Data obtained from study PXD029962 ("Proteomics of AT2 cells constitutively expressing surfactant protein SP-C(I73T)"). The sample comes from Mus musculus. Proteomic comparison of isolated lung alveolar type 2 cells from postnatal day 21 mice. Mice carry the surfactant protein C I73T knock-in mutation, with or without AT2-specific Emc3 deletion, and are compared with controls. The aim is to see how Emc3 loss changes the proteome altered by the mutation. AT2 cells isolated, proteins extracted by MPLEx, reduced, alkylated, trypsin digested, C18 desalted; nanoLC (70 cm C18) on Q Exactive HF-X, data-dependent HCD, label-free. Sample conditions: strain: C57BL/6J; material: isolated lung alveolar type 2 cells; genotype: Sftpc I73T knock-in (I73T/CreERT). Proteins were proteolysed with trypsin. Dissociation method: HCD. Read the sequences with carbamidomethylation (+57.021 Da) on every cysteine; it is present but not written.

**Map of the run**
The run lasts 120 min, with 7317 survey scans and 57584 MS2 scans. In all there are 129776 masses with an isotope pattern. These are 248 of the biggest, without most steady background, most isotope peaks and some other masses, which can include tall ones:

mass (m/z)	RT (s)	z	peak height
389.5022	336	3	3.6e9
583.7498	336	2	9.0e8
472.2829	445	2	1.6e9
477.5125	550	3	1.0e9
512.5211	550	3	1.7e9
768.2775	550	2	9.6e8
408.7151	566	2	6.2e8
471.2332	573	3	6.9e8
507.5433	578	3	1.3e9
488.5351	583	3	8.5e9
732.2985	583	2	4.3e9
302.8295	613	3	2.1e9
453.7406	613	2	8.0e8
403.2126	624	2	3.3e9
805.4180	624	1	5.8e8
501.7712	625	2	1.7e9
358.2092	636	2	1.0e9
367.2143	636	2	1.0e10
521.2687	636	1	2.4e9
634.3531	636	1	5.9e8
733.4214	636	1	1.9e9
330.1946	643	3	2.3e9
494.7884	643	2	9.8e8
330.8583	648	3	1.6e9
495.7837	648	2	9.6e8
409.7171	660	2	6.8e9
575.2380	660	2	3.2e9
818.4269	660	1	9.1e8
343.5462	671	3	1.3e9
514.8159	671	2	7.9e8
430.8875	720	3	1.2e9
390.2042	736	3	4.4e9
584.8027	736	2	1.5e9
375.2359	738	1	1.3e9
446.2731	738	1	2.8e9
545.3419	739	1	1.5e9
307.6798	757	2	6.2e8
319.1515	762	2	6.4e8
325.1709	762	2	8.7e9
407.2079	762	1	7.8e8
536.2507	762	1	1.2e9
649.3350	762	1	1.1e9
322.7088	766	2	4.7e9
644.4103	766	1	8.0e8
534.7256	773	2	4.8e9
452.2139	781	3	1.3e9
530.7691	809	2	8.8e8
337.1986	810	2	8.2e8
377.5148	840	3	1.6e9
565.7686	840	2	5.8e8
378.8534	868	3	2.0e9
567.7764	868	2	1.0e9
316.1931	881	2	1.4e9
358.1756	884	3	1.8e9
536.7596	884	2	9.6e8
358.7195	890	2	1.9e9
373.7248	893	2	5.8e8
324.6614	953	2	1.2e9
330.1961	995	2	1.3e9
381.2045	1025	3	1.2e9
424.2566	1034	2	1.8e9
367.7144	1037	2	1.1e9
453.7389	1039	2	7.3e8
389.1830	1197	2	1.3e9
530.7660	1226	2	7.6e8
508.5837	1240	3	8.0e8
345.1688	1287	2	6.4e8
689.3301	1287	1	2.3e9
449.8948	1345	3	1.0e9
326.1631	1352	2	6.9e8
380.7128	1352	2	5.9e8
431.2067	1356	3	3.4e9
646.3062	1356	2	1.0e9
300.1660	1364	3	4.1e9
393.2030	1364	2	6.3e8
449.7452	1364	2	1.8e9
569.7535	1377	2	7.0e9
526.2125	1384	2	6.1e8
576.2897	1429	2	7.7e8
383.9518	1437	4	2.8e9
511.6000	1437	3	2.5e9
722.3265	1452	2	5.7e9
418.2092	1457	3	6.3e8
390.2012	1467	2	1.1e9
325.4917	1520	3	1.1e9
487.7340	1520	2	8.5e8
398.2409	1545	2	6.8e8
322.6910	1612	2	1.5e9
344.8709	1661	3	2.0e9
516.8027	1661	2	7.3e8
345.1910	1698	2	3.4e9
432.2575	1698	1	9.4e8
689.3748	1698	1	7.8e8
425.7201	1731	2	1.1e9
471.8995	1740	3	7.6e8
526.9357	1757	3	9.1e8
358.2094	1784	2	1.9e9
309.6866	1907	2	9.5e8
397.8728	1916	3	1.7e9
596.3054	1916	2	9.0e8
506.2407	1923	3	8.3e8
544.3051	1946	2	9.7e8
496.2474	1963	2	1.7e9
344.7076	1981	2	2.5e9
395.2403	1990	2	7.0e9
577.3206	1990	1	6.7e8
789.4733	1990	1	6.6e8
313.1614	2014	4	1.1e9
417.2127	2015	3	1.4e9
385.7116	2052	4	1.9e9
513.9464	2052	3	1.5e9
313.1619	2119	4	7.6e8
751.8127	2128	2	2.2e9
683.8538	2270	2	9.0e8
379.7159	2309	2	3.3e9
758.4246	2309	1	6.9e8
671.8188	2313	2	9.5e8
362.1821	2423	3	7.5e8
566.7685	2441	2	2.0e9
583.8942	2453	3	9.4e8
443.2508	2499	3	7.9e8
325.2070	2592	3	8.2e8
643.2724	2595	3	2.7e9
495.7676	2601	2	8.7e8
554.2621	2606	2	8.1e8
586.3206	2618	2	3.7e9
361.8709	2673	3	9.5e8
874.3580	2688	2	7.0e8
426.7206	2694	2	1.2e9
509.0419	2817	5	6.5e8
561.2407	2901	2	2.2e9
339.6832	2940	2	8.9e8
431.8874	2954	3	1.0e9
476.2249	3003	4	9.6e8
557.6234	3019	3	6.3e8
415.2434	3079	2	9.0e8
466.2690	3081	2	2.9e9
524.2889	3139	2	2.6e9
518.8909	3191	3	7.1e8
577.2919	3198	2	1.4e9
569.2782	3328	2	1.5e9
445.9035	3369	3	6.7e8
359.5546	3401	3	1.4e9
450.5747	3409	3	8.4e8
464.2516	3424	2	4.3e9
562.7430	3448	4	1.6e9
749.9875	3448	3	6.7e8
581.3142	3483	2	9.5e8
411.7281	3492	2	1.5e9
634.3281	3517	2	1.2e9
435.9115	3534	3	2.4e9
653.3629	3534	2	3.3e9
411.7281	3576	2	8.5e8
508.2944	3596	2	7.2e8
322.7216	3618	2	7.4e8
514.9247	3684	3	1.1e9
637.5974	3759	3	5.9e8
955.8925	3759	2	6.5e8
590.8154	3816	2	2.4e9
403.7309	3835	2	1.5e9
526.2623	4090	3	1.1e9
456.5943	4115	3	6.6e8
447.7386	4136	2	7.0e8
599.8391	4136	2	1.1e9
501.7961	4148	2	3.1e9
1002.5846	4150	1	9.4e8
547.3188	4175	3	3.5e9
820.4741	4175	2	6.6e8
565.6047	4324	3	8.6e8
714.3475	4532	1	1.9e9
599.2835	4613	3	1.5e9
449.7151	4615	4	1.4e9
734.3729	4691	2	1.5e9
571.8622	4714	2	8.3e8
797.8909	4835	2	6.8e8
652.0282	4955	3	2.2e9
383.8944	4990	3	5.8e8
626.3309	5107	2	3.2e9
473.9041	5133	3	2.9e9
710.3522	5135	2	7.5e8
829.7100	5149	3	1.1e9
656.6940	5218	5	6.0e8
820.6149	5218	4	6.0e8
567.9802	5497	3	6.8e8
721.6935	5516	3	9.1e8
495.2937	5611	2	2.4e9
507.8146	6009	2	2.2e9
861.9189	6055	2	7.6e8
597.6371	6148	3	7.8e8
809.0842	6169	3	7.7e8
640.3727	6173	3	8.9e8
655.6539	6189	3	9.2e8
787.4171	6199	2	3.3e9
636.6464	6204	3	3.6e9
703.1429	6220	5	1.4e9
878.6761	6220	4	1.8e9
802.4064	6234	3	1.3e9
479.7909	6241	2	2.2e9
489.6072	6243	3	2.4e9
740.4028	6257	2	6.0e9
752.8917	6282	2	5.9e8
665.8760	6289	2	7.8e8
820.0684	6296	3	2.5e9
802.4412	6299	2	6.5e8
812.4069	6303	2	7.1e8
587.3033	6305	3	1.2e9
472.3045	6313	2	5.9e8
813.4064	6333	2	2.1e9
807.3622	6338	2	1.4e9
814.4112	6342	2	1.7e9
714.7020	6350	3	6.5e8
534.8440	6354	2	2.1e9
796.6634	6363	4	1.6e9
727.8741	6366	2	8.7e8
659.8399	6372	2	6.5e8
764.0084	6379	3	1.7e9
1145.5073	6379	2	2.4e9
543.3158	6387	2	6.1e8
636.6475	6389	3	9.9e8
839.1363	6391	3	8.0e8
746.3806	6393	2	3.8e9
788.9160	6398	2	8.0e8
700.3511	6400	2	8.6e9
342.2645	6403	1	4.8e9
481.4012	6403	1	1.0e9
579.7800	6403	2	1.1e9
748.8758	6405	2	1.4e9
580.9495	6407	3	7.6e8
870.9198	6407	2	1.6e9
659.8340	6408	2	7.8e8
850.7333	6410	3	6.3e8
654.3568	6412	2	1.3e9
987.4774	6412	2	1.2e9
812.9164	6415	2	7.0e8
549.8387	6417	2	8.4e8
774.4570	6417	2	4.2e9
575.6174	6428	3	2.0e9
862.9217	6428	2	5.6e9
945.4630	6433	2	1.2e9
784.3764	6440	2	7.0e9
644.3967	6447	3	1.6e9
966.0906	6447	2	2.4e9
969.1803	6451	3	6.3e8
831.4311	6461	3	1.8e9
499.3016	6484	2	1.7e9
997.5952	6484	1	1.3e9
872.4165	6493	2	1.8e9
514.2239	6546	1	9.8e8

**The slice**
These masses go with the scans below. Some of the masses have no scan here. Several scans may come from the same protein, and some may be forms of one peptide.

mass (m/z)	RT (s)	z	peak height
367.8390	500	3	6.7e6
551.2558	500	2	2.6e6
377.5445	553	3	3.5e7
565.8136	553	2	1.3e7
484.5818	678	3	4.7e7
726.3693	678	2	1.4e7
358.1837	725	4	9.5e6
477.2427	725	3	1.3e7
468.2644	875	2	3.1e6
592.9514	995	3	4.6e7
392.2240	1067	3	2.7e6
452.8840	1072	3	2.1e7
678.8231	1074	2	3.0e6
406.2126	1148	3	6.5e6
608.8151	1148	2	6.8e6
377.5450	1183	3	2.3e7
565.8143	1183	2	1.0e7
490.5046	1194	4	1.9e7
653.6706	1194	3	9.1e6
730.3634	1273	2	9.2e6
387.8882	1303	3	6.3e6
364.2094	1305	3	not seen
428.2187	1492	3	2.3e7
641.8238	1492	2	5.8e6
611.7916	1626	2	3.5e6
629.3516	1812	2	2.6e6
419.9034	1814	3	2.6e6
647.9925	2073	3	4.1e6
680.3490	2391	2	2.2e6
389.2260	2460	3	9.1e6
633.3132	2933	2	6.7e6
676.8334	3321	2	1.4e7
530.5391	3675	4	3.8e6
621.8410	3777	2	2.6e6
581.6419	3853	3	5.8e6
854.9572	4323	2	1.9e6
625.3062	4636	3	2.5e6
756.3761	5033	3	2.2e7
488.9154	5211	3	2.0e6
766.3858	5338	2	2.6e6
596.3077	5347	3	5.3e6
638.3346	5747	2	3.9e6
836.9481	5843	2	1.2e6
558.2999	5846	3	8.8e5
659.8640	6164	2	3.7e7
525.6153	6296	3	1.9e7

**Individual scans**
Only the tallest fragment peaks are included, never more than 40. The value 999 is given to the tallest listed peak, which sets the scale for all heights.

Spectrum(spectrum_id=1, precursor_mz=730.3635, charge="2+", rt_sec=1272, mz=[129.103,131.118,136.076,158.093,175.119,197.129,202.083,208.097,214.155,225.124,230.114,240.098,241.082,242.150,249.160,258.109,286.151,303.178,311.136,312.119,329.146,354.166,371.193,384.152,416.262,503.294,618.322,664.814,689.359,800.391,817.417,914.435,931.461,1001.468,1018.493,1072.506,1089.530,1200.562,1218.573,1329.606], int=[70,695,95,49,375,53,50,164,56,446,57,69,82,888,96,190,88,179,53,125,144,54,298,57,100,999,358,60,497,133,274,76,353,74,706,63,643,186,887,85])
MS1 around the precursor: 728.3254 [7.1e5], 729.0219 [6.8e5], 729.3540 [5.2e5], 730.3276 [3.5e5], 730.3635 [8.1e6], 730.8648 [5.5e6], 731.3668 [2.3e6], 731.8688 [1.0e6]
Ranking:
#1 LQEASNQADSLQR - 0.99
Protein: Ciliary rootlet coiled-coil protein 2 (Crocc2, F6XLV1)
Fragment matches:
* 158.093 = y(1)-NH3
* 175.119 = y(1)
* 202.083 = SN internal
* 214.155 = a(2)
* 225.124 = b(2)-NH3
* 230.114 = QE-CO internal
* 240.098 = QE-H2O internal
* 242.150 = b(2)
* 258.109 = QE internal
* 286.151 = y(2)-NH3
* 303.178 = y(2)
* 311.136 = QEA-H2O internal
* 329.146 = QEA internal
* 354.166 = b(3)-NH3
* 371.193 = b(3)
* 416.262 = y(3)
* 503.294 = y(4)
* 618.322 = y(5)
* 664.814 = y(12)-H2O(2+)
* 689.359 = y(6)
* 800.391 = y(7)-NH3
* 817.417 = y(7)
* 914.435 = y(8)-NH3
* 931.461 = y(8)
* 1001.468 = y(9)-NH3
* 1018.493 = y(9)
* 1072.506 = y(10)-NH3
* 1089.530 = y(10)
* 1200.562 = y(11)-H2O
* 1218.573 = y(11)
* 1329.606 = y(12)-NH3

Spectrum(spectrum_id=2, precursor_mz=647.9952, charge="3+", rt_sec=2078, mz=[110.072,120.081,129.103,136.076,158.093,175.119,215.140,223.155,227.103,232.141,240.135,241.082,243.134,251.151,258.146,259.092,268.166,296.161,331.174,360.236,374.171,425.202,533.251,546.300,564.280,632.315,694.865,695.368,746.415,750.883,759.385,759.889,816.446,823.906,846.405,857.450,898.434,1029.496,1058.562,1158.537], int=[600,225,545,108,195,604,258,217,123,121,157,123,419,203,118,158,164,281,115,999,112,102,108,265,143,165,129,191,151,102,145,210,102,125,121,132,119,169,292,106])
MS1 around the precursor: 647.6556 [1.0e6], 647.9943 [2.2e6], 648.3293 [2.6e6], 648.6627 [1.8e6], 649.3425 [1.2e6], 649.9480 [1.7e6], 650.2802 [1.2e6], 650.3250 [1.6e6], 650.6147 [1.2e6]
Ranking:
#1 (pyro)-QALEESSRPSQSLADKGR - 0.99
Protein: Ciliary rootlet coiled-coil protein 2 (Crocc2, F6XLV1)
Fragment matches:
* 158.093 = y(1)-NH3
* 175.119 = y(1)
* 215.140 = LE-CO internal
* 232.141 = y(2)
* 241.082 = EE-H2O internal
* 243.134 = LE internal
* 259.092 = EE internal
* 268.166 = a(3)
* 296.161 = b(3)
* 331.174 = SSR internal
* 360.236 = y(3)
* 425.202 = b(4)
* 546.300 = y(5)
* 694.865 = y(13)(2+)
* 695.368 = y(13)(2+) 13C
* 746.415 = y(7)
* 759.385 = y(14)(2+)
* 759.889 = y(14)(2+) 13C
* 823.906 = y(15)(2+)
* 857.450 = y(8)-NH3
* 1058.562 = y(10)

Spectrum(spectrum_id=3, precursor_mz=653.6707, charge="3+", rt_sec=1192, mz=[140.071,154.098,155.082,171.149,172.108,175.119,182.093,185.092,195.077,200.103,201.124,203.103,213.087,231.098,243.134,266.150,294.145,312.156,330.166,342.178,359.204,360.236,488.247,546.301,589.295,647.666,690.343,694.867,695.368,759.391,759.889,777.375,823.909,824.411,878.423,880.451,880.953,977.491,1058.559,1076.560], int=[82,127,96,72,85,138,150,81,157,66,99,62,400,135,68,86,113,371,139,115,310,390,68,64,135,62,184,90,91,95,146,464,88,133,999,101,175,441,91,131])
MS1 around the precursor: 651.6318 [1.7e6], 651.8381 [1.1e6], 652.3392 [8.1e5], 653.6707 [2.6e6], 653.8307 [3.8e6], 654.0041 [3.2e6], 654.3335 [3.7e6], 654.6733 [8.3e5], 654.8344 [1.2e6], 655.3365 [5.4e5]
Against scan 2, the neutral mass is about 17.03 Da heavier. Recurring here: scan 2's y(1), y(3), y(5), y(10), y(13)(2+), y(14)(2+) and y(15)(2+).
Ranking:
#1 QALEESSRPSQSLADKGR - 0.90
Protein: Ciliary rootlet coiled-coil protein 2 (Crocc2, F6XLV1)
Fragment matches:
* 172.108 = a(2)
* 175.119 = y(1)
* 182.093 = b(2)-H2O
* 200.103 = b(2)
* 360.236 = y(3)
* 546.301 = y(5)
* 647.666 = prec-H2O(3+)
* 694.867 = y(13)(2+)
* 695.368 = y(13)(2+) 13C
* 759.391 = y(14)(2+)
* 759.889 = y(14)(2+) 13C
* 823.909 = y(15)(2+)
* 824.411 = y(15)(2+) 13C
* 880.451 = y(16)(2+)
* 880.953 = y(16)(2+) 13C
* 1058.559 = y(10)
Likely interfering peptide: ETVVTSTTEPSR (2+), giving b(2) 231.098, b(3) 330.166, y(3) 359.204, y(4) 488.247, y(5) 589.295, y(6) 690.343, y(7) 777.375, y(8) 878.423, y(9) 977.491, y(10) 1076.560

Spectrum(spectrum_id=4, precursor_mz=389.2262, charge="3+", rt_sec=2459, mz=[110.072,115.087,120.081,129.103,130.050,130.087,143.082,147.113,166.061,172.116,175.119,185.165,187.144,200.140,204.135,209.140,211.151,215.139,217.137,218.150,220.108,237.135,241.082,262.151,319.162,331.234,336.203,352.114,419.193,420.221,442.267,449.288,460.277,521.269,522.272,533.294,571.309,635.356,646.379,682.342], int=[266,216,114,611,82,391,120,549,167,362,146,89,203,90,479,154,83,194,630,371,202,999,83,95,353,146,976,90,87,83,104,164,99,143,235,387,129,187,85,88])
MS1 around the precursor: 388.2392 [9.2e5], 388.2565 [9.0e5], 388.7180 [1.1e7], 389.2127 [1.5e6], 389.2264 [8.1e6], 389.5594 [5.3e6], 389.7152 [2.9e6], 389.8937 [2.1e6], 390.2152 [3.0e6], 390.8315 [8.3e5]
Ranking:
#1 VHVLEQELAK - 0.99
Protein: Ciliary rootlet coiled-coil protein 2 (Crocc2, F6XLV1)
Fragment matches:
* 110.072 = imm. H
* 129.103 = y(1)-H2O
* 130.087 = y(1)-NH3
* 147.113 = y(1)
* 200.140 = y(2)-H2O
* 209.140 = a(2)
* 218.150 = y(2)
* 237.135 = b(2)
* 331.234 = y(3)
* 336.203 = b(3)
* 442.267 = y(4)-H2O
* 449.288 = b(4)
* 460.277 = y(4)
* 571.309 = y(5)-NH3

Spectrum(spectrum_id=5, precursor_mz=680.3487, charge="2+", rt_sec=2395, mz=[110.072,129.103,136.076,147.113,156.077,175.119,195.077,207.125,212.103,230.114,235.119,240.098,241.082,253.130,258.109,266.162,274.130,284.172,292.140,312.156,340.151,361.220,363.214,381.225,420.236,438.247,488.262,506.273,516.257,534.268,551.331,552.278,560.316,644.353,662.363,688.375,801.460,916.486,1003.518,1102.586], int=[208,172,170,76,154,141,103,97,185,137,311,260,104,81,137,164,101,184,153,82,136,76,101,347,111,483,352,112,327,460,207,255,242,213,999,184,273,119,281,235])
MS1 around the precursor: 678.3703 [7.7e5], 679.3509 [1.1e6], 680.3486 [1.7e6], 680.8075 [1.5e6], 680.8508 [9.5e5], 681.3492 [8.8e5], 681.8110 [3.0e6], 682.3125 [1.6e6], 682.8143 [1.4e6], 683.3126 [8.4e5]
Ranking:
#1 QEVSDLQAQVSR - 0.99
Protein: Ciliary rootlet coiled-coil protein 2 (Crocc2, F6XLV1)
Fragment matches:
* 175.119 = y(1)
* 230.114 = a(2)
* 240.098 = b(2)-H2O
* 241.082 = b(2)-NH3
* 258.109 = b(2)
* 340.151 = b(3)-NH3
* 361.220 = y(3)
* 560.316 = y(5)
* 688.375 = y(6)
* 801.460 = y(7)
* 916.486 = y(8)
* 1003.518 = y(9)
* 1102.586 = y(10)

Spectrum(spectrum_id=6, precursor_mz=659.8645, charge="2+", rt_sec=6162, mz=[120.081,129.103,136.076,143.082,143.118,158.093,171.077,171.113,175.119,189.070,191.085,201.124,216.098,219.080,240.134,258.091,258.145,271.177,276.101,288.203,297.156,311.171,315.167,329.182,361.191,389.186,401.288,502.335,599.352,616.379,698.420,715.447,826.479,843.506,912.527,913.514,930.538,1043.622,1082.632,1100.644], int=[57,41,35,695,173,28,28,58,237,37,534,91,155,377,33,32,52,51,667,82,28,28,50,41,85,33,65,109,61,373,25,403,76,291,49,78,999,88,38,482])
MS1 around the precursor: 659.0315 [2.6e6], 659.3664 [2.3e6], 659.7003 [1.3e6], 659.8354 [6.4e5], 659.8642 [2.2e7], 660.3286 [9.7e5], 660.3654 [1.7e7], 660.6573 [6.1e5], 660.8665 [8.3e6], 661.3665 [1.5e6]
Ranking:
#1 SMGLSQVNTLLR - 0.99
Protein: Ciliary rootlet coiled-coil protein 2 (Crocc2, F6XLV1)
Fragment matches:
* 143.118 = GL-CO internal
* 158.093 = y(1)-NH3
* 171.113 = GL internal
* 175.119 = y(1)
* 189.070 = MG internal
* 191.085 = a(2)
* 201.124 = LS internal
* 216.098 = SQ internal
* 219.080 = b(2)
* 240.134 = GLS-H2O internal
* 258.091 = b(3)-H2O
* 258.145 = GLS internal
* 271.177 = y(2)-NH3
* 276.101 = b(3)
* 288.203 = y(2)
* 297.156 = SQV-H2O internal
* 311.171 = LSQ-H2O internal
* 315.167 = SQV internal
* 329.182 = LSQ internal
* 361.191 = a(4)
* 389.186 = b(4)
* 401.288 = y(3)
* 502.335 = y(4)
* 599.352 = y(5)-NH3
* 616.379 = y(5)
* 698.420 = y(6)-NH3
* 715.447 = y(6)
* 826.479 = y(7)-NH3
* 843.506 = y(7)
* 912.527 = y(8)-H2O
* 913.514 = y(8)-NH3
* 930.538 = y(8)
* 1043.622 = y(9)
* 1082.632 = y(10)-H2O
* 1100.644 = y(10)

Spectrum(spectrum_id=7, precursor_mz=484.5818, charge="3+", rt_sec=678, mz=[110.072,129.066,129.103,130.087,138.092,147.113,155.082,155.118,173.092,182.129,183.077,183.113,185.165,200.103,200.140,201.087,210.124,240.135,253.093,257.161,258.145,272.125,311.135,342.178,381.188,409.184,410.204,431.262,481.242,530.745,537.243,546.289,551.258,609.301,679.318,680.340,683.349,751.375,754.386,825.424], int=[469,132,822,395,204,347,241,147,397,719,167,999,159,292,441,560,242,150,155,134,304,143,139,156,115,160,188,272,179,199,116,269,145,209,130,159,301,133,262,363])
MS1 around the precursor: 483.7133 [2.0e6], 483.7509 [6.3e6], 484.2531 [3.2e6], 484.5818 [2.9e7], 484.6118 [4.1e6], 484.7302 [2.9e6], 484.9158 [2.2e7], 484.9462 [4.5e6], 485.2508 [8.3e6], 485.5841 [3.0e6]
Ranking:
#1 QVAEAQAAHDGVQK - 0.99
Protein: Ciliary rootlet coiled-coil protein 2 (Crocc2, F6XLV1)
Fragment matches:
* 110.072 = imm. H
* 129.103 = y(1)-H2O
* 130.087 = y(1)-NH3
* 138.092 = y(2)(2+)
* 147.113 = y(1)
* 173.092 = AE-CO internal
* 183.077 = AE-H2O internal
* 200.103 = AQ internal
* 200.140 = a(2)
* 201.087 = AE internal
* 210.124 = b(2)-H2O
* 253.093 = HD internal
* 257.161 = y(2)-H2O
* 258.145 = y(2)-NH3
* 272.125 = AEA internal
* 342.178 = y(6)(2+)
* 409.184 = HDGV internal
* 410.204 = b(4)-H2O
* 431.262 = y(4)
* 481.242 = b(5)-H2O
* 530.745 = b(11)-H2O(2+)
* 546.289 = y(5)
* 609.301 = b(6)-H2O
* 680.340 = b(7)-H2O
* 683.349 = y(6)
* 751.375 = b(8)-H2O
* 754.386 = y(7)
* 825.424 = y(8)

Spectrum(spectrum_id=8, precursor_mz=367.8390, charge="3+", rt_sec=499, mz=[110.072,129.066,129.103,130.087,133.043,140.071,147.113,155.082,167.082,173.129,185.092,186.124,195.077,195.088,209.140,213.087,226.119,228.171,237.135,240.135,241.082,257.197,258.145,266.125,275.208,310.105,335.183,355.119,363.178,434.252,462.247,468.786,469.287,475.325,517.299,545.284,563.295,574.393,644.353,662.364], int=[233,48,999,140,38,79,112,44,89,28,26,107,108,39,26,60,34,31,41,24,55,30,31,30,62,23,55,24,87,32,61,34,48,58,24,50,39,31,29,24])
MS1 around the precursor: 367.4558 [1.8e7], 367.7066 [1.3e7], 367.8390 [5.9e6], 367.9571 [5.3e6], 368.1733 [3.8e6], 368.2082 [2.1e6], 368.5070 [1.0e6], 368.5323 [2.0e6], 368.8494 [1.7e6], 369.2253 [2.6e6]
Ranking:
#1 ETCGHLEQK - 0.90
Protein: Ciliary rootlet coiled-coil protein 2 (Crocc2, F6XLV1)
Fragment matches:
* 110.072 = imm. H
* 129.103 = y(1)-H2O
* 130.087 = y(1)-NH3
* 133.043 = imm. C(cam)
* 147.113 = y(1)
* 213.087 = b(2)-H2O
* 258.145 = y(2)-NH3
* 517.299 = y(4)

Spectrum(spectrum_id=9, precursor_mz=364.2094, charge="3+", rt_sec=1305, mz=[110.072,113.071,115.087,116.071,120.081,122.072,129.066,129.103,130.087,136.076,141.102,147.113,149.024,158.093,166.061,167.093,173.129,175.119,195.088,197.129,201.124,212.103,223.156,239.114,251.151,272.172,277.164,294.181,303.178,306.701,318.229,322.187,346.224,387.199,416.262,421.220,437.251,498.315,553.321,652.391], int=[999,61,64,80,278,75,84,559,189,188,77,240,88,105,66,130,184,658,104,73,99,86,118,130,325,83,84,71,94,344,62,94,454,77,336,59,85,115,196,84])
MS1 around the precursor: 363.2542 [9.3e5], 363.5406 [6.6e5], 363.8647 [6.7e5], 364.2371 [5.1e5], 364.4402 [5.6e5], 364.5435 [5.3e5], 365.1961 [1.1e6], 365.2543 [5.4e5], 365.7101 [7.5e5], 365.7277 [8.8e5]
Ranking:
#1 THSLVHLQR - 0.99
Protein: Ciliary rootlet coiled-coil protein 2 (Crocc2, F6XLV1)
Fragment matches:
* 110.072 = imm. H
* 158.093 = y(1)-NH3
* 175.119 = y(1)
* 239.114 = b(2)
* 277.164 = y(4)(2+)
* 303.178 = y(2)
* 416.262 = y(3)
* 421.220 = b(4)-H2O
* 437.251 = HSLV internal
* 553.321 = y(4)
* 652.391 = y(5)

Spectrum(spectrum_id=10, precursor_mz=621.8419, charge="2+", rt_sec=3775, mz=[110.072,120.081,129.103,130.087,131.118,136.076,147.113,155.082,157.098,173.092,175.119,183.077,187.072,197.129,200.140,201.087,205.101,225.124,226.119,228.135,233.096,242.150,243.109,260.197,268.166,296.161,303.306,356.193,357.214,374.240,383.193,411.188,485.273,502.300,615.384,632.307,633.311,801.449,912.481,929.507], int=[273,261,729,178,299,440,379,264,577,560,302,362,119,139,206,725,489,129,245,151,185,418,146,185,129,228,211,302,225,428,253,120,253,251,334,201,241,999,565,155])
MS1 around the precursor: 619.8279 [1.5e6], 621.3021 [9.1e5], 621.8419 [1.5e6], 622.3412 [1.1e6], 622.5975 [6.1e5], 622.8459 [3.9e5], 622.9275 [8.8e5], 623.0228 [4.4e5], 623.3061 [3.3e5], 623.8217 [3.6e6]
Ranking:
#1 EALQGEIQNLK - 0.99
Protein: Ciliary rootlet coiled-coil protein 2 (Crocc2, F6XLV1)
Fragment matches:
* 129.103 = y(1)-H2O
* 130.087 = y(1)-NH3
* 147.113 = y(1)
* 173.092 = a(2)
* 183.077 = b(2)-H2O
* 187.072 = GE internal
* 200.140 = NL-CO internal
* 201.087 = b(2)
* 228.135 = NL internal
* 242.150 = LQ internal
* 243.109 = QN internal
* 260.197 = y(2)
* 296.161 = b(3)-H2O
* 356.193 = IQN internal
* 357.214 = y(3)-NH3
* 374.240 = y(3)
* 485.273 = y(4)-NH3
* 502.300 = y(4)
* 615.384 = y(5)
* 801.449 = y(7)
* 912.481 = y(8)-NH3
* 929.507 = y(8)

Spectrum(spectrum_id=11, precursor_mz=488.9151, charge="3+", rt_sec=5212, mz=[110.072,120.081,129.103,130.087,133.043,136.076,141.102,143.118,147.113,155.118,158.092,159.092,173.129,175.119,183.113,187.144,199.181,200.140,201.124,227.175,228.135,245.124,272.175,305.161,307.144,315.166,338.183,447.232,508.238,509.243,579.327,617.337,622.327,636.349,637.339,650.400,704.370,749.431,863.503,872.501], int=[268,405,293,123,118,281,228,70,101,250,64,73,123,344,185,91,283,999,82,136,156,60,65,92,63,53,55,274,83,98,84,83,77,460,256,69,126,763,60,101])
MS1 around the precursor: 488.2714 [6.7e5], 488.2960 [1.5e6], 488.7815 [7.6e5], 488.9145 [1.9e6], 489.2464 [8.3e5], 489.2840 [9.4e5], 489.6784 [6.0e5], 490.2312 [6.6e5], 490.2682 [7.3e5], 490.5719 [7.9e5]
Ranking:
#1 LWSTLCSGLGQSR - 0.90
Protein: Ciliary rootlet coiled-coil protein 2 (Crocc2, F6XLV1)
Fragment matches:
* 133.043 = imm. C(cam)
* 158.092 = y(1)-NH3
* 159.092 = imm. W
* 175.119 = y(1)
* 245.124 = y(2)-NH3
* 272.175 = a(2)
* 447.232 = y(4)
* 617.337 = y(6)
* 704.370 = y(7)

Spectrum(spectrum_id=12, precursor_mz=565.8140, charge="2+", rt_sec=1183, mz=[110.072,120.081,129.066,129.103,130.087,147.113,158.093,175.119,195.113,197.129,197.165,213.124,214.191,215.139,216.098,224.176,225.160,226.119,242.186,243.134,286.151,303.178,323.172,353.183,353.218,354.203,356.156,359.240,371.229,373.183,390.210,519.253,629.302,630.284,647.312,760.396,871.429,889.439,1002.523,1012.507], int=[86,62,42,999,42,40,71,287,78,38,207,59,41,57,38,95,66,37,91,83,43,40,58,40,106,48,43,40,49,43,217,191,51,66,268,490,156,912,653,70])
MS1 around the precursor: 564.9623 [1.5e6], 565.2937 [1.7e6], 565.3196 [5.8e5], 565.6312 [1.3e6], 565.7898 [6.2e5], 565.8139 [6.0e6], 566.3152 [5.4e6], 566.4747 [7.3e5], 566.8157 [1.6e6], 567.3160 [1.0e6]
Ranking:
#1 KLELQESQR - 0.99
Protein: Ciliary rootlet coiled-coil protein 2 (Crocc2, F6XLV1)
Fragment matches:
* 158.093 = y(1)-NH3
* 175.119 = y(1)
* 214.191 = a(2)
* 215.139 = LE-CO internal
* 216.098 = SQ internal
* 224.176 = b(2)-H2O
* 225.160 = b(2)-NH3
* 242.186 = b(2)
* 243.134 = LE internal
* 286.151 = y(2)-NH3
* 303.178 = y(2)
* 353.218 = b(3)-H2O
* 354.203 = b(3)-NH3
* 371.229 = b(3)
* 373.183 = y(3)-NH3
* 390.210 = y(3)
* 519.253 = y(4)
* 629.302 = y(5)-H2O
* 630.284 = y(5)-NH3
* 647.312 = y(5)
* 760.396 = y(6)
* 871.429 = y(7)-H2O
* 889.439 = y(7)
* 1002.523 = y(8)

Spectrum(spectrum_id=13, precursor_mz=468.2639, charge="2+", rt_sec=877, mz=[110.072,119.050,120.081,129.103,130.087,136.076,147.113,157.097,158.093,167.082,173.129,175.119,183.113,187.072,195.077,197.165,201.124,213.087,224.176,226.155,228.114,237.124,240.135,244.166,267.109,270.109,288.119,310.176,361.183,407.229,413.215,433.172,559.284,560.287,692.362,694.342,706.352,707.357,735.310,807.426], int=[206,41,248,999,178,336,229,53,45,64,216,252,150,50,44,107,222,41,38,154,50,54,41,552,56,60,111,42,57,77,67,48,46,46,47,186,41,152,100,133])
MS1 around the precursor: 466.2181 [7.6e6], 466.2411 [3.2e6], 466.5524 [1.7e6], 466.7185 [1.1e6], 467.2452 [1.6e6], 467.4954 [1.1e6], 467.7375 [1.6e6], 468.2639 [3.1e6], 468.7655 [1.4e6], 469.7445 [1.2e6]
Ranking:
#1 KLGETYPK - 0.99
Protein: Aminopeptidase B (Rnpep, Q8VCT3)
Fragment matches:
* 129.103 = y(1)-H2O
* 130.087 = y(1)-NH3
* 136.076 = imm. Y
* 147.113 = y(1)
* 224.176 = b(2)-H2O
* 226.155 = y(2)-H2O
* 244.166 = y(2)
* 270.109 = GET-H2O internal
* 288.119 = GET internal
* 407.229 = y(3)
* 692.362 = b(6)
* 694.342 = y(6)
* 807.426 = y(7)

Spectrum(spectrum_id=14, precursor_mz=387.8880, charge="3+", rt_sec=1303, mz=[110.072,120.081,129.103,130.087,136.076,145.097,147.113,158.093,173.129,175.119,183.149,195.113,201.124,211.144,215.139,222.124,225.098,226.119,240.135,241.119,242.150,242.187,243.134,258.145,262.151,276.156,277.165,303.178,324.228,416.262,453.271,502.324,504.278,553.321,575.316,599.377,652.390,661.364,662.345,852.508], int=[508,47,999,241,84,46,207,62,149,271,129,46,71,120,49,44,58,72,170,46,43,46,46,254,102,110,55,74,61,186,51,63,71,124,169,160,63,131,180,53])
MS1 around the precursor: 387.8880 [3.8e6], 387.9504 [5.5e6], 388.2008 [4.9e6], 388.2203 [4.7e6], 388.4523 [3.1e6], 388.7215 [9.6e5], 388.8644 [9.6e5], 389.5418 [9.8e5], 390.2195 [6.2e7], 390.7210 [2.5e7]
Against scan 9, this peptide measures about 71.04 Da heavier. Recurring here: scan 9's y(1), y(2), y(3), y(4), y(4)(2+) and y(5).
Ranking:
#1 ATHSLVHLQR - 0.99
Protein: Ciliary rootlet coiled-coil protein 2 (Crocc2, F6XLV1)
Fragment matches:
* 110.072 = imm. H
* 145.097 = a(2)
* 158.093 = y(1)-NH3
* 175.119 = y(1)
* 277.165 = y(4)(2+)
* 303.178 = y(2)
* 416.262 = y(3)
* 553.321 = y(4)
* 652.390 = y(5)
* 852.508 = y(7)

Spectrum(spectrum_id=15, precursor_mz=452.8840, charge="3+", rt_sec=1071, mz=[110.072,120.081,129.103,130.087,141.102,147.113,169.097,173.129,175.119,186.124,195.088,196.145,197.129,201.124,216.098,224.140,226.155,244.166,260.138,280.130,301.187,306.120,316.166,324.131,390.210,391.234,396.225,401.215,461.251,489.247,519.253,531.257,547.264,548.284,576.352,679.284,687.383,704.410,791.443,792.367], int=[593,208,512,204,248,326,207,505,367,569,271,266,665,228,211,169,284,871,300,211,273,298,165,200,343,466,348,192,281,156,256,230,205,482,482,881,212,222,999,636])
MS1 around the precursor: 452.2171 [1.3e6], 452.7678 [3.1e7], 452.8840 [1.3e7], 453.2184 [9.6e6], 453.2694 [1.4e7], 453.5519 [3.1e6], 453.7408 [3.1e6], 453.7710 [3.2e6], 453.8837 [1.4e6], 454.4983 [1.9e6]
Ranking:
#1 QLEGHLCESQR - 0.99
Protein: Ciliary rootlet coiled-coil protein 2 (Crocc2, F6XLV1)
Fragment matches:
* 110.072 = imm. H
* 175.119 = y(1)
* 224.140 = b(2)-H2O
* 306.120 = EGH-H2O internal
* 324.131 = EGH internal
* 390.210 = y(3)
* 519.253 = y(4)
* 547.264 = b(5)-H2O
* 679.284 = y(5)
* 792.367 = y(6)

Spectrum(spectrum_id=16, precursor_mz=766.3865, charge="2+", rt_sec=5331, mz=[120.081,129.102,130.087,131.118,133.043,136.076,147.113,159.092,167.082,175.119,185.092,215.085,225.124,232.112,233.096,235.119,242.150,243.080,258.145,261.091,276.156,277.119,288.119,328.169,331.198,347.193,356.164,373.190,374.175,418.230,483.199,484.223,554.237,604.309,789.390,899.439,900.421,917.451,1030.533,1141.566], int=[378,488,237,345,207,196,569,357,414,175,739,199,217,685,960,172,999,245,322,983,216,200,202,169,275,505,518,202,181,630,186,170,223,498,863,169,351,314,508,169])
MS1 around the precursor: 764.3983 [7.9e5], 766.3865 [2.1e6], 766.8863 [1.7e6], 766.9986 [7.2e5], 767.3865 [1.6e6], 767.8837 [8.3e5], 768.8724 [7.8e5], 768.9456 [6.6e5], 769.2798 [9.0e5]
Ranking:
#1 EMLQLQGQWAAEK - 0.99
Protein: Ciliary rootlet coiled-coil protein 2 (Crocc2, F6XLV1)
Fragment matches:
* 129.102 = y(1)-H2O
* 130.087 = y(1)-NH3
* 147.113 = y(1)
* 159.092 = imm. W
* 233.096 = a(2)
* 242.150 = LQ internal
* 243.080 = b(2)-H2O
* 258.145 = y(2)-H2O
* 261.091 = b(2)
* 276.156 = y(2)
* 347.193 = y(3)
* 356.164 = b(3)-H2O
* 373.190 = MLQ internal
* 374.175 = b(3)
* 418.230 = y(4)
* 484.223 = b(4)-H2O
* 604.309 = y(5)
* 789.390 = y(7)
* 899.439 = y(8)-H2O
* 900.421 = y(8)-NH3
* 917.451 = y(8)
* 1030.533 = y(9)
* 1141.566 = y(10)-NH3

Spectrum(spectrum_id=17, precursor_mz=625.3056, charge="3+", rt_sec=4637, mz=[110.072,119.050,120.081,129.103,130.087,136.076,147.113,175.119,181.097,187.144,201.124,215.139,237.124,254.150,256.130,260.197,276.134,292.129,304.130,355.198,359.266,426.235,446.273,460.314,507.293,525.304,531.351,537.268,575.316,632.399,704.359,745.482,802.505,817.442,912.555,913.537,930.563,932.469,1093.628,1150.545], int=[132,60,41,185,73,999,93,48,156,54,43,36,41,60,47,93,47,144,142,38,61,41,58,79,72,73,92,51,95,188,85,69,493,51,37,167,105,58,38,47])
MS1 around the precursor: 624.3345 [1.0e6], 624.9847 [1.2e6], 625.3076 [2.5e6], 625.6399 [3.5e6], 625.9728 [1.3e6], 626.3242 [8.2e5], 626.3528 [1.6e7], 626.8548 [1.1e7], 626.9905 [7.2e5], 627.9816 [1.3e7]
Ranking:
#1 KSELEHSMDLEEALSR - 0.90
Protein: Ciliary rootlet coiled-coil protein 2 (Crocc2, F6XLV1)
Fragment matches:
* 110.072 = imm. H
* 175.119 = y(1)
* 446.273 = y(4)
* 575.316 = y(5)
* 704.359 = y(6)
* 817.442 = y(7)
* 932.469 = y(8)
* 1150.545 = y(10)

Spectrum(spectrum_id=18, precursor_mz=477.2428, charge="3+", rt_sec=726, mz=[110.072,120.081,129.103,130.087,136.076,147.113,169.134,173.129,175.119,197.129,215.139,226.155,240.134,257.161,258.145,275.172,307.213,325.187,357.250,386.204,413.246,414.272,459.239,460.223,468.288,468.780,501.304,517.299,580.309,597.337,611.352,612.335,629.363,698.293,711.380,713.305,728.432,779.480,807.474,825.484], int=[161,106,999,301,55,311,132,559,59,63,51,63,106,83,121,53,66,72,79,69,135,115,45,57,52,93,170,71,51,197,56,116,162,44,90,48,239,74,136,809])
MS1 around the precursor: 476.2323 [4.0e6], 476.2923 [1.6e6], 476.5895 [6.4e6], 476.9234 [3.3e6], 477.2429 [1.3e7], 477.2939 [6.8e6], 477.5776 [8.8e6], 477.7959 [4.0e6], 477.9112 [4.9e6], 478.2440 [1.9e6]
Ranking:
#1 SLKETCGHLEQK - 0.90
Protein: Ciliary rootlet coiled-coil protein 2 (Crocc2, F6XLV1)
Fragment matches:
* 110.072 = imm. H
* 129.103 = y(1)-H2O
* 130.087 = y(1)-NH3
* 147.113 = y(1)
* 173.129 = a(2)
* 257.161 = y(2)-H2O
* 258.145 = y(2)-NH3
* 275.172 = y(2)
* 386.204 = y(3)-H2O
* 517.299 = y(4)
* 711.380 = y(6)
Likely interfering peptide: KPVQSGPLK (2+), giving b(2) 226.155, y(3) 357.250, y(4) 414.272, y(5) 501.304, b(6) 597.337, y(6) 629.363, y(7) 728.432, b(8) 807.474, y(8) 825.484

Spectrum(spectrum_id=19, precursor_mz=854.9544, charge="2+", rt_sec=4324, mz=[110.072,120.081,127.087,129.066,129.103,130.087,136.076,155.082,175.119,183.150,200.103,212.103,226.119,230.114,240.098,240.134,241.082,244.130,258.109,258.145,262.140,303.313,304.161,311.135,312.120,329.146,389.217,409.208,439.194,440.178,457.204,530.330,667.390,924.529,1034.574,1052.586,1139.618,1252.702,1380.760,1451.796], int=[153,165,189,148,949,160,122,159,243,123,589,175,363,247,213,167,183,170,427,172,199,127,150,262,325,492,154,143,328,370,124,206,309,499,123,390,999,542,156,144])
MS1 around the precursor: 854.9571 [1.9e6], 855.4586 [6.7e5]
Ranking:
#1 QEAQLSQASVHLLER - 0.99
Protein: Ciliary rootlet coiled-coil protein 2 (Crocc2, F6XLV1)
Fragment matches:
* 110.072 = imm. H
* 175.119 = y(1)
* 200.103 = AQ internal
* 230.114 = a(2)
* 240.098 = b(2)-H2O
* 240.134 = ASV-H2O internal
* 241.082 = b(2)-NH3
* 258.109 = b(2)
* 258.145 = ASV internal
* 304.161 = y(2)
* 311.135 = b(3)-H2O
* 312.120 = b(3)-NH3
* 329.146 = b(3)
* 439.194 = b(4)-H2O
* 440.178 = b(4)-NH3
* 457.204 = b(4)
* 530.330 = y(4)
* 667.390 = y(5)
* 924.529 = y(8)
* 1034.574 = y(9)-H2O
* 1052.586 = y(9)
* 1139.618 = y(10)
* 1252.702 = y(11)
* 1380.760 = y(12)
* 1451.796 = y(13)

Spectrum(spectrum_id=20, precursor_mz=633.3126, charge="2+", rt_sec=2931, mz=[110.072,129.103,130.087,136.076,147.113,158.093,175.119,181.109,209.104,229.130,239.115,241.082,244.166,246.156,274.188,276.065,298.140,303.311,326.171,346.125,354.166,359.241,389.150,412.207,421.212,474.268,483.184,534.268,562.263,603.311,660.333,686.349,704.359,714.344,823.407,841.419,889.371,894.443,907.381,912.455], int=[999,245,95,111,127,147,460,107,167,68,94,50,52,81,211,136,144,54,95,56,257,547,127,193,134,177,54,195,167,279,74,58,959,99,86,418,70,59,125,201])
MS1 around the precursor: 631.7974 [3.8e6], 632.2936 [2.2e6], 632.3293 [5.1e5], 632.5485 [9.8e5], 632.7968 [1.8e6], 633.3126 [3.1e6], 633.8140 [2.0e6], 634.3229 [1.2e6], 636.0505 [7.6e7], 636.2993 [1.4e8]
Ranking:
#1 (pyro)-QELAHTEDLAR - 0.99
Protein: Ciliary rootlet coiled-coil protein 2 (Crocc2, F6XLV1)
Fragment matches:
* 110.072 = imm. H
* 158.093 = y(1)-NH3
* 175.119 = y(1)
* 181.109 = AH-CO internal
* 209.104 = AH internal
* 229.130 = y(2)-NH3
* 239.115 = HT internal
* 241.082 = b(2)
* 246.156 = y(2)
* 326.171 = a(3)
* 346.125 = TED internal
* 354.166 = b(3)
* 359.241 = y(3)
* 412.207 = y(7)-H2O(2+)
* 421.212 = y(7)(2+)
* 474.268 = y(4)
* 483.184 = HTED internal
* 534.268 = a(5)
* 562.263 = b(5)
* 603.311 = y(5)
* 686.349 = y(6)-H2O
* 704.359 = y(6)
* 823.407 = y(7)-H2O
* 841.419 = y(7)
* 889.371 = b(8)-H2O
* 894.443 = y(8)-H2O
* 907.381 = b(8)
* 912.455 = y(8)

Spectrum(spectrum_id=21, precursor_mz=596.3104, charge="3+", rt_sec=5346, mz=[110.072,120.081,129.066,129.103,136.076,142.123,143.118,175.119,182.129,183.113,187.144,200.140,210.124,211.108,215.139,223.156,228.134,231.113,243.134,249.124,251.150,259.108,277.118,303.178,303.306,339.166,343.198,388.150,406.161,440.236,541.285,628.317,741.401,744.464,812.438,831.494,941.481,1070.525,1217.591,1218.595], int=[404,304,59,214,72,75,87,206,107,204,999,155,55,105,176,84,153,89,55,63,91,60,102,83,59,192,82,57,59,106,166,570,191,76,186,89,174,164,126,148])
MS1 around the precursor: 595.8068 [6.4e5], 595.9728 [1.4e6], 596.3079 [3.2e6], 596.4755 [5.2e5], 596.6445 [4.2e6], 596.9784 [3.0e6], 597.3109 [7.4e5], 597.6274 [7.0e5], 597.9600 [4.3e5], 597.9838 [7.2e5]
Ranking:
#1 TLQVQFEEAISTHQR - 0.99
Protein: Ciliary rootlet coiled-coil protein 2 (Crocc2, F6XLV1)
Fragment matches:
* 110.072 = imm. H
* 120.081 = imm. F
* 175.119 = y(1)
* 187.144 = a(2)
* 200.140 = QV-CO internal
* 215.139 = b(2)
* 228.134 = QV internal
* 249.124 = FE-CO internal
* 259.108 = FE-H2O internal
* 277.118 = FE internal
* 303.178 = y(2)
* 343.198 = b(3)
* 388.150 = FEE-H2O internal
* 406.161 = FEE internal
* 440.236 = y(3)
* 541.285 = y(4)
* 628.317 = y(5)
* 741.401 = y(6)
* 812.438 = y(7)
* 941.481 = y(8)
* 1070.525 = y(9)
* 1217.591 = y(10)
* 1218.595 = y(10) 13C

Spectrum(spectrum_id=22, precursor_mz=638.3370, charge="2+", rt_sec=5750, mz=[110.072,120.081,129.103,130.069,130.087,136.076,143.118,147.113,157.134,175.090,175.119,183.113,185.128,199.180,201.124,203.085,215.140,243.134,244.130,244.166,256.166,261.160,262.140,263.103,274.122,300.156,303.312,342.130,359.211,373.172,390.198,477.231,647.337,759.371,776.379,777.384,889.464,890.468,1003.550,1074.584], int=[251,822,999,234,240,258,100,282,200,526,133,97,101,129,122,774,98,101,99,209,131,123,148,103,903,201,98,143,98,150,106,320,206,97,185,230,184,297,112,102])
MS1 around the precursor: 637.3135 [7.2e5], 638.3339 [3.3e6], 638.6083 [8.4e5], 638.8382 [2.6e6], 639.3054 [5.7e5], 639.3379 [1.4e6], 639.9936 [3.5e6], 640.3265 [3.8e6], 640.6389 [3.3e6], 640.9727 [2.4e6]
Ranking:
#1 MAALLEGLSQDK - 0.99
Protein: Ciliary rootlet coiled-coil protein 2 (Crocc2, F6XLV1)
Fragment matches:
* 129.103 = y(1)-H2O
* 130.087 = y(1)-NH3
* 147.113 = y(1)
* 157.134 = AL-CO internal
* 175.090 = a(2)
* 183.113 = LS-H2O internal
* 185.128 = AL internal
* 201.124 = LS internal
* 203.085 = b(2)
* 215.140 = LE-CO internal
* 243.134 = LE internal
* 244.130 = y(2)-H2O
* 256.166 = AAL internal
* 262.140 = y(2)
* 274.122 = b(3)
* 300.156 = LEG internal
* 373.172 = y(3)-NH3
* 390.198 = y(3)
* 477.231 = y(4)
* 647.337 = y(6)
* 776.379 = y(7)
* 889.464 = y(8)

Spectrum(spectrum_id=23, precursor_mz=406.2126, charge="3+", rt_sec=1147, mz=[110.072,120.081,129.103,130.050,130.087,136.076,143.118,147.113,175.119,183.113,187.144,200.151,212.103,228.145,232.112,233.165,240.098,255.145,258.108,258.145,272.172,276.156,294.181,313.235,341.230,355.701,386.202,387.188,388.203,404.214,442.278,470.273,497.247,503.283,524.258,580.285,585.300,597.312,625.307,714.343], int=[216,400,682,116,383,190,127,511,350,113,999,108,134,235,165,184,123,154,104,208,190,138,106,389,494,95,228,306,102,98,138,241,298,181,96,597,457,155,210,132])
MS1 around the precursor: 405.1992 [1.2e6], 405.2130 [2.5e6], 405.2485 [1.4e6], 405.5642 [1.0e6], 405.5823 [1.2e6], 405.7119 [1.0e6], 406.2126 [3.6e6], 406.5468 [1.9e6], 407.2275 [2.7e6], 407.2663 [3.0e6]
Ranking:
#1 RALEDEVQEK - 0.99
Protein: Ciliary rootlet coiled-coil protein 2 (Crocc2, F6XLV1)
Fragment matches:
* 129.103 = y(1)-H2O
* 130.087 = y(1)-NH3
* 147.113 = y(1)
* 200.151 = a(2)
* 228.145 = b(2)
* 240.098 = QE-H2O internal
* 258.108 = QE internal
* 258.145 = y(2)-H2O
* 276.156 = y(2)
* 313.235 = a(3)
* 341.230 = b(3)
* 386.202 = y(3)-H2O
* 387.188 = y(3)-NH3
* 404.214 = y(3)
* 442.278 = a(4)
* 470.273 = b(4)
* 503.283 = y(4)
* 585.300 = b(5)
* 714.343 = b(6)

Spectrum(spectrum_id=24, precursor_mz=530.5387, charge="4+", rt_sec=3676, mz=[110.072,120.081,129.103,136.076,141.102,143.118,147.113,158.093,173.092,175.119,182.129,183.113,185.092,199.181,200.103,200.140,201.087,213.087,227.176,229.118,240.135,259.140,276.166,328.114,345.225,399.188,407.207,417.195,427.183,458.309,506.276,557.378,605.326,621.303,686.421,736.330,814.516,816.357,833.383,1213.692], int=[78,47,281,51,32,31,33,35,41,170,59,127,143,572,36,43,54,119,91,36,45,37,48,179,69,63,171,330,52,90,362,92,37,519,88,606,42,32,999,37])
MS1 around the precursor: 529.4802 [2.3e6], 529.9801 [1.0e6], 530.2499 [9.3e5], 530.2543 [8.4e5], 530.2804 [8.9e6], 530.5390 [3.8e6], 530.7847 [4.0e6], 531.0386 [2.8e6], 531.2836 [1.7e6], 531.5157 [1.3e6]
Ranking:
#1 QVAEAQAAHDGVQKEVLGLR - 0.90
Protein: Ciliary rootlet coiled-coil protein 2 (Crocc2, F6XLV1)
Fragment matches:
* 110.072 = imm. H
* 158.093 = y(1)-NH3
* 175.119 = y(1)
* 200.140 = a(2)
* 345.225 = y(3)
* 458.309 = y(4)
* 557.378 = y(5)
* 686.421 = y(6)
* 814.516 = y(7)
* 1213.692 = y(11)

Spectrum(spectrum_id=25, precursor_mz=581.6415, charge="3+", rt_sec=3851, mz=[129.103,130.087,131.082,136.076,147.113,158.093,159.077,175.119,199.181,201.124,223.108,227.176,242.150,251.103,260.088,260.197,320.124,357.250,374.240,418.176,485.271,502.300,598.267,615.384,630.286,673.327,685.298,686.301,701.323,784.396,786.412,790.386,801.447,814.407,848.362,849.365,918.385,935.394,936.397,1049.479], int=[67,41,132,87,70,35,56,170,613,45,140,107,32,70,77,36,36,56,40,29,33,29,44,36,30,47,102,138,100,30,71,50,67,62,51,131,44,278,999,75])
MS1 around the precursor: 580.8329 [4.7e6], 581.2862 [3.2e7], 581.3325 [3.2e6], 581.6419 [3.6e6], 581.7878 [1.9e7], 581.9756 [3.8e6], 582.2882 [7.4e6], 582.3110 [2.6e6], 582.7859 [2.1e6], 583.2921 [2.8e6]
Relative to scan 10, the neutral mass is about 500.23 Da heavier. Shared peaks include that scan's y(1), y(2), y(3), y(4), y(5) and y(7). Moved by the same mass: scan 10's b(2) to 701.323 (b(7) here).
Ranking:
#1 SAADREALQGEIQNLK - 0.99
Protein: Ciliary rootlet coiled-coil protein 2 (Crocc2, F6XLV1)
Fragment matches:
* 129.103 = y(1)-H2O
* 130.087 = y(1)-NH3
* 131.082 = a(2)
* 147.113 = y(1)
* 159.077 = b(2)
* 260.197 = y(2)
* 374.240 = y(3)
* 485.271 = y(4)-NH3
* 502.300 = y(4)
* 615.384 = y(5)
* 630.286 = b(6)
* 673.327 = a(7)
* 701.323 = b(7)
* 786.412 = a(8)
* 790.386 = b(15)-NH3(2+)
* 801.447 = y(7)
* 814.407 = b(8)
Likely interfering peptide: LISYSYMER (2+), giving y(1) 175.119, b(2) 227.176, y(4) 598.267, y(5) 685.298, y(6) 848.362, y(7) 935.394

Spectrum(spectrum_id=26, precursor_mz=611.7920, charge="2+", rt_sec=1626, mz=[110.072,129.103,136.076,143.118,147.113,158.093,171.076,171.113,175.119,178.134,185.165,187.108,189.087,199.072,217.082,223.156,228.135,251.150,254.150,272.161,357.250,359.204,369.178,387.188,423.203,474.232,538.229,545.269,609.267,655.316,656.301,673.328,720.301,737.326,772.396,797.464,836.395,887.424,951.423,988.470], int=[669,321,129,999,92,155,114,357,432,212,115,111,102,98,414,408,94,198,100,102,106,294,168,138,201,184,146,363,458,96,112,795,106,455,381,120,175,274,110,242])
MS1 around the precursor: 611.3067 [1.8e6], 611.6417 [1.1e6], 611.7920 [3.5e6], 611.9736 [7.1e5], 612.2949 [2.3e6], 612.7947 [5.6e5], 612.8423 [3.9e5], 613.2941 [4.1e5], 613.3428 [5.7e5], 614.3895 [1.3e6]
Ranking:
#1 GLTDVQADM(ox)TR - 0.99
Protein: Ciliary rootlet coiled-coil protein 2 (Crocc2, F6XLV1)
Fragment matches:
* 143.118 = a(2)
* 158.093 = y(1)-NH3
* 171.113 = b(2)
* 175.119 = y(1)
* 189.087 = TD-CO internal
* 199.072 = TD-H2O internal
* 217.082 = TD internal
* 228.135 = VQ internal
* 254.150 = b(3)-H2O
* 272.161 = b(3)
* 359.204 = y(3)-CH4SO
* 369.178 = b(4)-H2O
* 387.188 = b(4)
* 423.203 = y(3)
* 474.232 = y(4)-CH4SO
* 538.229 = y(4)
* 545.269 = y(5)-CH4SO
* 609.267 = y(5)
* 673.328 = y(6)-CH4SO
* 720.301 = y(6)-NH3
* 737.326 = y(6)
* 772.396 = y(7)-CH4SO
* 836.395 = y(7)
* 887.424 = y(8)-CH4SO
* 951.423 = y(8)
* 988.470 = y(9)-CH4SO

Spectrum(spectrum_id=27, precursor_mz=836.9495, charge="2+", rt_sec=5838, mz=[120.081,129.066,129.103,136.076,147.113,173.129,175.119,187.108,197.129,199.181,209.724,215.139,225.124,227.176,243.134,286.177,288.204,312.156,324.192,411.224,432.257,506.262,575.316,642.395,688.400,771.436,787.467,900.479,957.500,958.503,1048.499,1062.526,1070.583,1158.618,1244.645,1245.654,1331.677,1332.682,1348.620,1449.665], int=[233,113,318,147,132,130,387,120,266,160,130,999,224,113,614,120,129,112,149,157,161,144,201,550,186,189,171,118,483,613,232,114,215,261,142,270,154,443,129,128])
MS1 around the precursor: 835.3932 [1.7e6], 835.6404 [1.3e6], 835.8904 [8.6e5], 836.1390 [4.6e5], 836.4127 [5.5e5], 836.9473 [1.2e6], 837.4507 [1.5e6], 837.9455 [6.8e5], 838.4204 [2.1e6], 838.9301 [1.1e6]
Ranking:
#1 EIVSSSLGEEPLSGLR - 0.90
Protein: Ciliary rootlet coiled-coil protein 2 (Crocc2, F6XLV1)
Fragment matches:
* 175.119 = y(1)
* 187.108 = VS internal
* 215.139 = a(2)
* 225.124 = b(2)-H2O
* 243.134 = b(2)
* 288.204 = y(2)
* 324.192 = b(3)-H2O
* 411.224 = b(4)-H2O
* 432.257 = y(4)
* 642.395 = y(6)
* 771.436 = y(7)
* 900.479 = y(8)
* 957.500 = y(9)
* 1070.583 = y(10)
* 1244.645 = y(12)
* 1331.677 = y(13)

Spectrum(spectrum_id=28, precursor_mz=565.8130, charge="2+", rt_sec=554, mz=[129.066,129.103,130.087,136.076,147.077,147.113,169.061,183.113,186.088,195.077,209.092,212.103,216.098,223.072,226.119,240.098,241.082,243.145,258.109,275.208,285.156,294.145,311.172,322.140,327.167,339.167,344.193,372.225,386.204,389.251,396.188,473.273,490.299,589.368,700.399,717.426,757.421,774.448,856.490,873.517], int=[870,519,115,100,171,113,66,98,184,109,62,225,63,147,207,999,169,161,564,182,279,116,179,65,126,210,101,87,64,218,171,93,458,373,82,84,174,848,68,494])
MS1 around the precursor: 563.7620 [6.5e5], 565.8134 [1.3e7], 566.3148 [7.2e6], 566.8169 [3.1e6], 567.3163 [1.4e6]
Ranking:
#1 EQVGQVTNKK - 0.99
Protein: Ciliary rootlet coiled-coil protein 2 (Crocc2, F6XLV1)
Fragment matches:
* 129.103 = y(1)-H2O
* 130.087 = y(1)-NH3
* 147.113 = y(1)
* 186.088 = GQ internal
* 216.098 = TN internal
* 240.098 = b(2)-H2O
* 241.082 = b(2)-NH3
* 243.145 = NK internal
* 258.109 = b(2)
* 275.208 = y(2)
* 285.156 = QVG internal
* 339.167 = b(3)-H2O
* 344.193 = TNK internal
* 372.225 = y(3)-NH3
* 386.204 = GQVT internal
* 389.251 = y(3)
* 396.188 = b(4)-H2O
* 473.273 = y(4)-NH3
* 490.299 = y(4)
* 589.368 = y(5)
* 700.399 = y(6)-NH3
* 717.426 = y(6)
* 757.421 = y(7)-NH3
* 774.448 = y(7)
* 856.490 = y(8)-NH3
* 873.517 = y(8)

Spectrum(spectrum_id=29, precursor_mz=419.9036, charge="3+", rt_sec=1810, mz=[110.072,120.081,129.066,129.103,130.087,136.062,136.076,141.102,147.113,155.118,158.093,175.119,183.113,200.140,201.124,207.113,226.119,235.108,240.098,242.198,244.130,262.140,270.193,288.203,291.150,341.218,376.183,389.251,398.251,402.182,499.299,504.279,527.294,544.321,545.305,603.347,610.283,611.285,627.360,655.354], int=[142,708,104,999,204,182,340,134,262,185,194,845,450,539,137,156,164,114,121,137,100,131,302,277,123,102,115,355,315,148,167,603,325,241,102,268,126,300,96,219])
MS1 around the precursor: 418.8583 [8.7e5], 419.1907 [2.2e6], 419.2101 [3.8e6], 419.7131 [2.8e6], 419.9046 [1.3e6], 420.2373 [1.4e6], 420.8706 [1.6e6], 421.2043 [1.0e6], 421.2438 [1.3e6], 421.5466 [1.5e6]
Ranking:
#1 RLQEQVDTLR - 0.99
Protein: Ciliary rootlet coiled-coil protein 2 (Crocc2, F6XLV1)
Fragment matches:
* 158.093 = y(1)-NH3
* 175.119 = y(1)
* 242.198 = a(2)
* 244.130 = y(4)-NH3(2+)
* 270.193 = b(2)
* 288.203 = y(2)
* 389.251 = y(3)
* 398.251 = b(3)
* 499.299 = a(4)
* 504.279 = y(4)
* 527.294 = b(4)
* 603.347 = y(5)
* 627.360 = a(5)
* 655.354 = b(5)

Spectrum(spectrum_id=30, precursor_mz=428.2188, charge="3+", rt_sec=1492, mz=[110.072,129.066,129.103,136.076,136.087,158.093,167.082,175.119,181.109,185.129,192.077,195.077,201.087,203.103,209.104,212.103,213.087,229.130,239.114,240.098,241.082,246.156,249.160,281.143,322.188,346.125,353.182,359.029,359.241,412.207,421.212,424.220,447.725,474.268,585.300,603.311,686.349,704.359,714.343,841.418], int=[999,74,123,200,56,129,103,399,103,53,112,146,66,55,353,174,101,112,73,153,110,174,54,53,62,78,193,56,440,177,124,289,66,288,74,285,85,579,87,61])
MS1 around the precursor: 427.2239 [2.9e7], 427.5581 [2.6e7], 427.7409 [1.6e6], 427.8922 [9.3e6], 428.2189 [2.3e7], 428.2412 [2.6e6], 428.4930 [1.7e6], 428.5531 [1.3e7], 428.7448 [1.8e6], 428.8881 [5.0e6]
Relative to scan 20, this peptide measures about 17.02 Da heavier. The peaks in common include scan 20's y(1), y(2), y(3), y(4), y(5), y(6), y(7) and y(7)(2+).
Ranking:
#1 QELAHTEDLAR - 0.99
Protein: Ciliary rootlet coiled-coil protein 2 (Crocc2, F6XLV1)
Fragment matches:
* 110.072 = imm. H
* 158.093 = y(1)-NH3
* 175.119 = y(1)
* 181.109 = AH-CO internal
* 185.129 = LA internal
* 209.104 = AH internal
* 229.130 = y(2)-NH3
* 239.114 = HT internal
* 240.098 = b(2)-H2O
* 241.082 = b(2)-NH3
* 246.156 = y(2)
* 281.143 = b(5)-H2O(2+)
* 322.188 = LAH internal
* 346.125 = TED internal
* 353.182 = b(3)-H2O
* 359.241 = y(3)
* 412.207 = y(7)-H2O(2+)
* 421.212 = y(7)(2+)
* 424.220 = b(4)-H2O
* 447.725 = y(8)-H2O(2+)
* 474.268 = y(4)
* 585.300 = y(5)-H2O
* 603.311 = y(5)
* 686.349 = y(6)-H2O
* 704.359 = y(6)
* 841.418 = y(7)

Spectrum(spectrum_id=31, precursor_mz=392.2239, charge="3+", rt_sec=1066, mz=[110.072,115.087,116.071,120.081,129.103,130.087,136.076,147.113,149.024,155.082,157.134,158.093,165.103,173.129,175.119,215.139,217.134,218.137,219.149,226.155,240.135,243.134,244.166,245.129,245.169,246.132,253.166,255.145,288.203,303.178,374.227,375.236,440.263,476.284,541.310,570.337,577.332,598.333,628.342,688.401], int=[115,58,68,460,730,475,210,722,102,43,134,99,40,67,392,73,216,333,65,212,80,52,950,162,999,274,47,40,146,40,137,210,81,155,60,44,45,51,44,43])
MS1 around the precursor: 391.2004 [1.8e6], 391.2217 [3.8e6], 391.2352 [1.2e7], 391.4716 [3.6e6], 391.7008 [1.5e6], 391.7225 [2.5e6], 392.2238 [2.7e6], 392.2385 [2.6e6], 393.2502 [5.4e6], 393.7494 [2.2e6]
Ranking:
#1 ALREQTTSLR - 0.90
Protein: Ciliary rootlet coiled-coil protein 2 (Crocc2, F6XLV1)
Fragment matches:
* 157.134 = a(2)
* 158.093 = y(1)-NH3
* 175.119 = y(1)
* 288.203 = y(2)
* 375.236 = y(3)
* 476.284 = y(4)
* 570.337 = a(5)
* 577.332 = y(5)
* 598.333 = b(5)

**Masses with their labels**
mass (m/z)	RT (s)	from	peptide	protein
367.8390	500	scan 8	ETCGHLEQK	Crocc2
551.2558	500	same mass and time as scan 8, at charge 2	ETCGHLEQK	Crocc2
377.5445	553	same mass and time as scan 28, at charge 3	EQVGQVTNKK	Crocc2
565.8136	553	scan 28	EQVGQVTNKK	Crocc2
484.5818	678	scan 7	QVAEAQAAHDGVQK	Crocc2
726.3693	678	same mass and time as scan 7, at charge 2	QVAEAQAAHDGVQK	Crocc2
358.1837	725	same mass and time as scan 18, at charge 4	SLKETCGHLEQK	Crocc2
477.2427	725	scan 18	SLKETCGHLEQK	Crocc2
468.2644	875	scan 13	KLGETYPK	Rnpep
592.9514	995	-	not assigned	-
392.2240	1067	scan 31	ALREQTTSLR	Crocc2
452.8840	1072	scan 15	QLEGHLCESQR	Crocc2
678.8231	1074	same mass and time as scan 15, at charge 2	QLEGHLCESQR	Crocc2
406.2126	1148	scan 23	RALEDEVQEK	Crocc2
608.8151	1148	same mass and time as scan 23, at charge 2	RALEDEVQEK	Crocc2
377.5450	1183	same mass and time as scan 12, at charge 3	KLELQESQR	Crocc2
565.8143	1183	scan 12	KLELQESQR	Crocc2
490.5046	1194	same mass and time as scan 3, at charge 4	QALEESSRPSQSLADKGR	Crocc2
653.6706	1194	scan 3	QALEESSRPSQSLADKGR	Crocc2
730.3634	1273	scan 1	LQEASNQADSLQR	Crocc2
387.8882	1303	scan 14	ATHSLVHLQR	Crocc2
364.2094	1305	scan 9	THSLVHLQR	Crocc2
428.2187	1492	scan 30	QELAHTEDLAR	Crocc2
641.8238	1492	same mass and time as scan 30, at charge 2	QELAHTEDLAR	Crocc2
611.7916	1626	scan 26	GLTDVQADM(ox)TR	Crocc2
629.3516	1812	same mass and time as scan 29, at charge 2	RLQEQVDTLR	Crocc2
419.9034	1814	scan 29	RLQEQVDTLR	Crocc2
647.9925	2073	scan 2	(pyro)-QALEESSRPSQSLADKGR	Crocc2
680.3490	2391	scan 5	QEVSDLQAQVSR	Crocc2
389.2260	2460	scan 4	VHVLEQELAK	Crocc2
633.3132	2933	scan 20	(pyro)-QELAHTEDLAR	Crocc2
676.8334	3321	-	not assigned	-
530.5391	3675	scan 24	QVAEAQAAHDGVQKEVLGLR	Crocc2
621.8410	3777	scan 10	EALQGEIQNLK	Crocc2
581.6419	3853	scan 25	SAADREALQGEIQNLK	Crocc2
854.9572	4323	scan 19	QEAQLSQASVHLLER	Crocc2
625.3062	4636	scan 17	KSELEHSMDLEEALSR	Crocc2
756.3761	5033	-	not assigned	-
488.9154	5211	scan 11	LWSTLCSGLGQSR	Crocc2
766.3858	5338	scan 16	EMLQLQGQWAAEK	Crocc2
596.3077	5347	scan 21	TLQVQFEEAISTHQR	Crocc2
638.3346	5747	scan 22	MAALLEGLSQDK	Crocc2
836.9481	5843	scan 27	EIVSSSLGEEPLSGLR	Crocc2
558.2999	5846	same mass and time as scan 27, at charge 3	EIVSSSLGEEPLSGLR	Crocc2
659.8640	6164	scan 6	SMGLSQVNTLLR	Crocc2
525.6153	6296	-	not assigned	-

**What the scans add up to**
- Scans 1, 2, 3, 4, 5, 6, 7, 8, 9, 10, 11, 12, 14, 15, 16, 17, 18, 19, 20, 21, 22, 23, 24, 25, 26, 27, 28, 29, 30 and 31: 28 peptides of Ciliary rootlet coiled-coil protein 2 (Crocc2, F6XLV1). These scans cover residues 64-79, 140-155, 163-174, 194-212, 245-255, 292-304, 494-508, 646-657, 708-719, 739-748, 892-902, 935-950, 1016-1030, 1093-1102, 1191-1202, 1220-1239, 1255-1265, 1281-1293, 1302-1311, 1326-1338, 1495-1522 and 1544-1553 of its 1638 residues.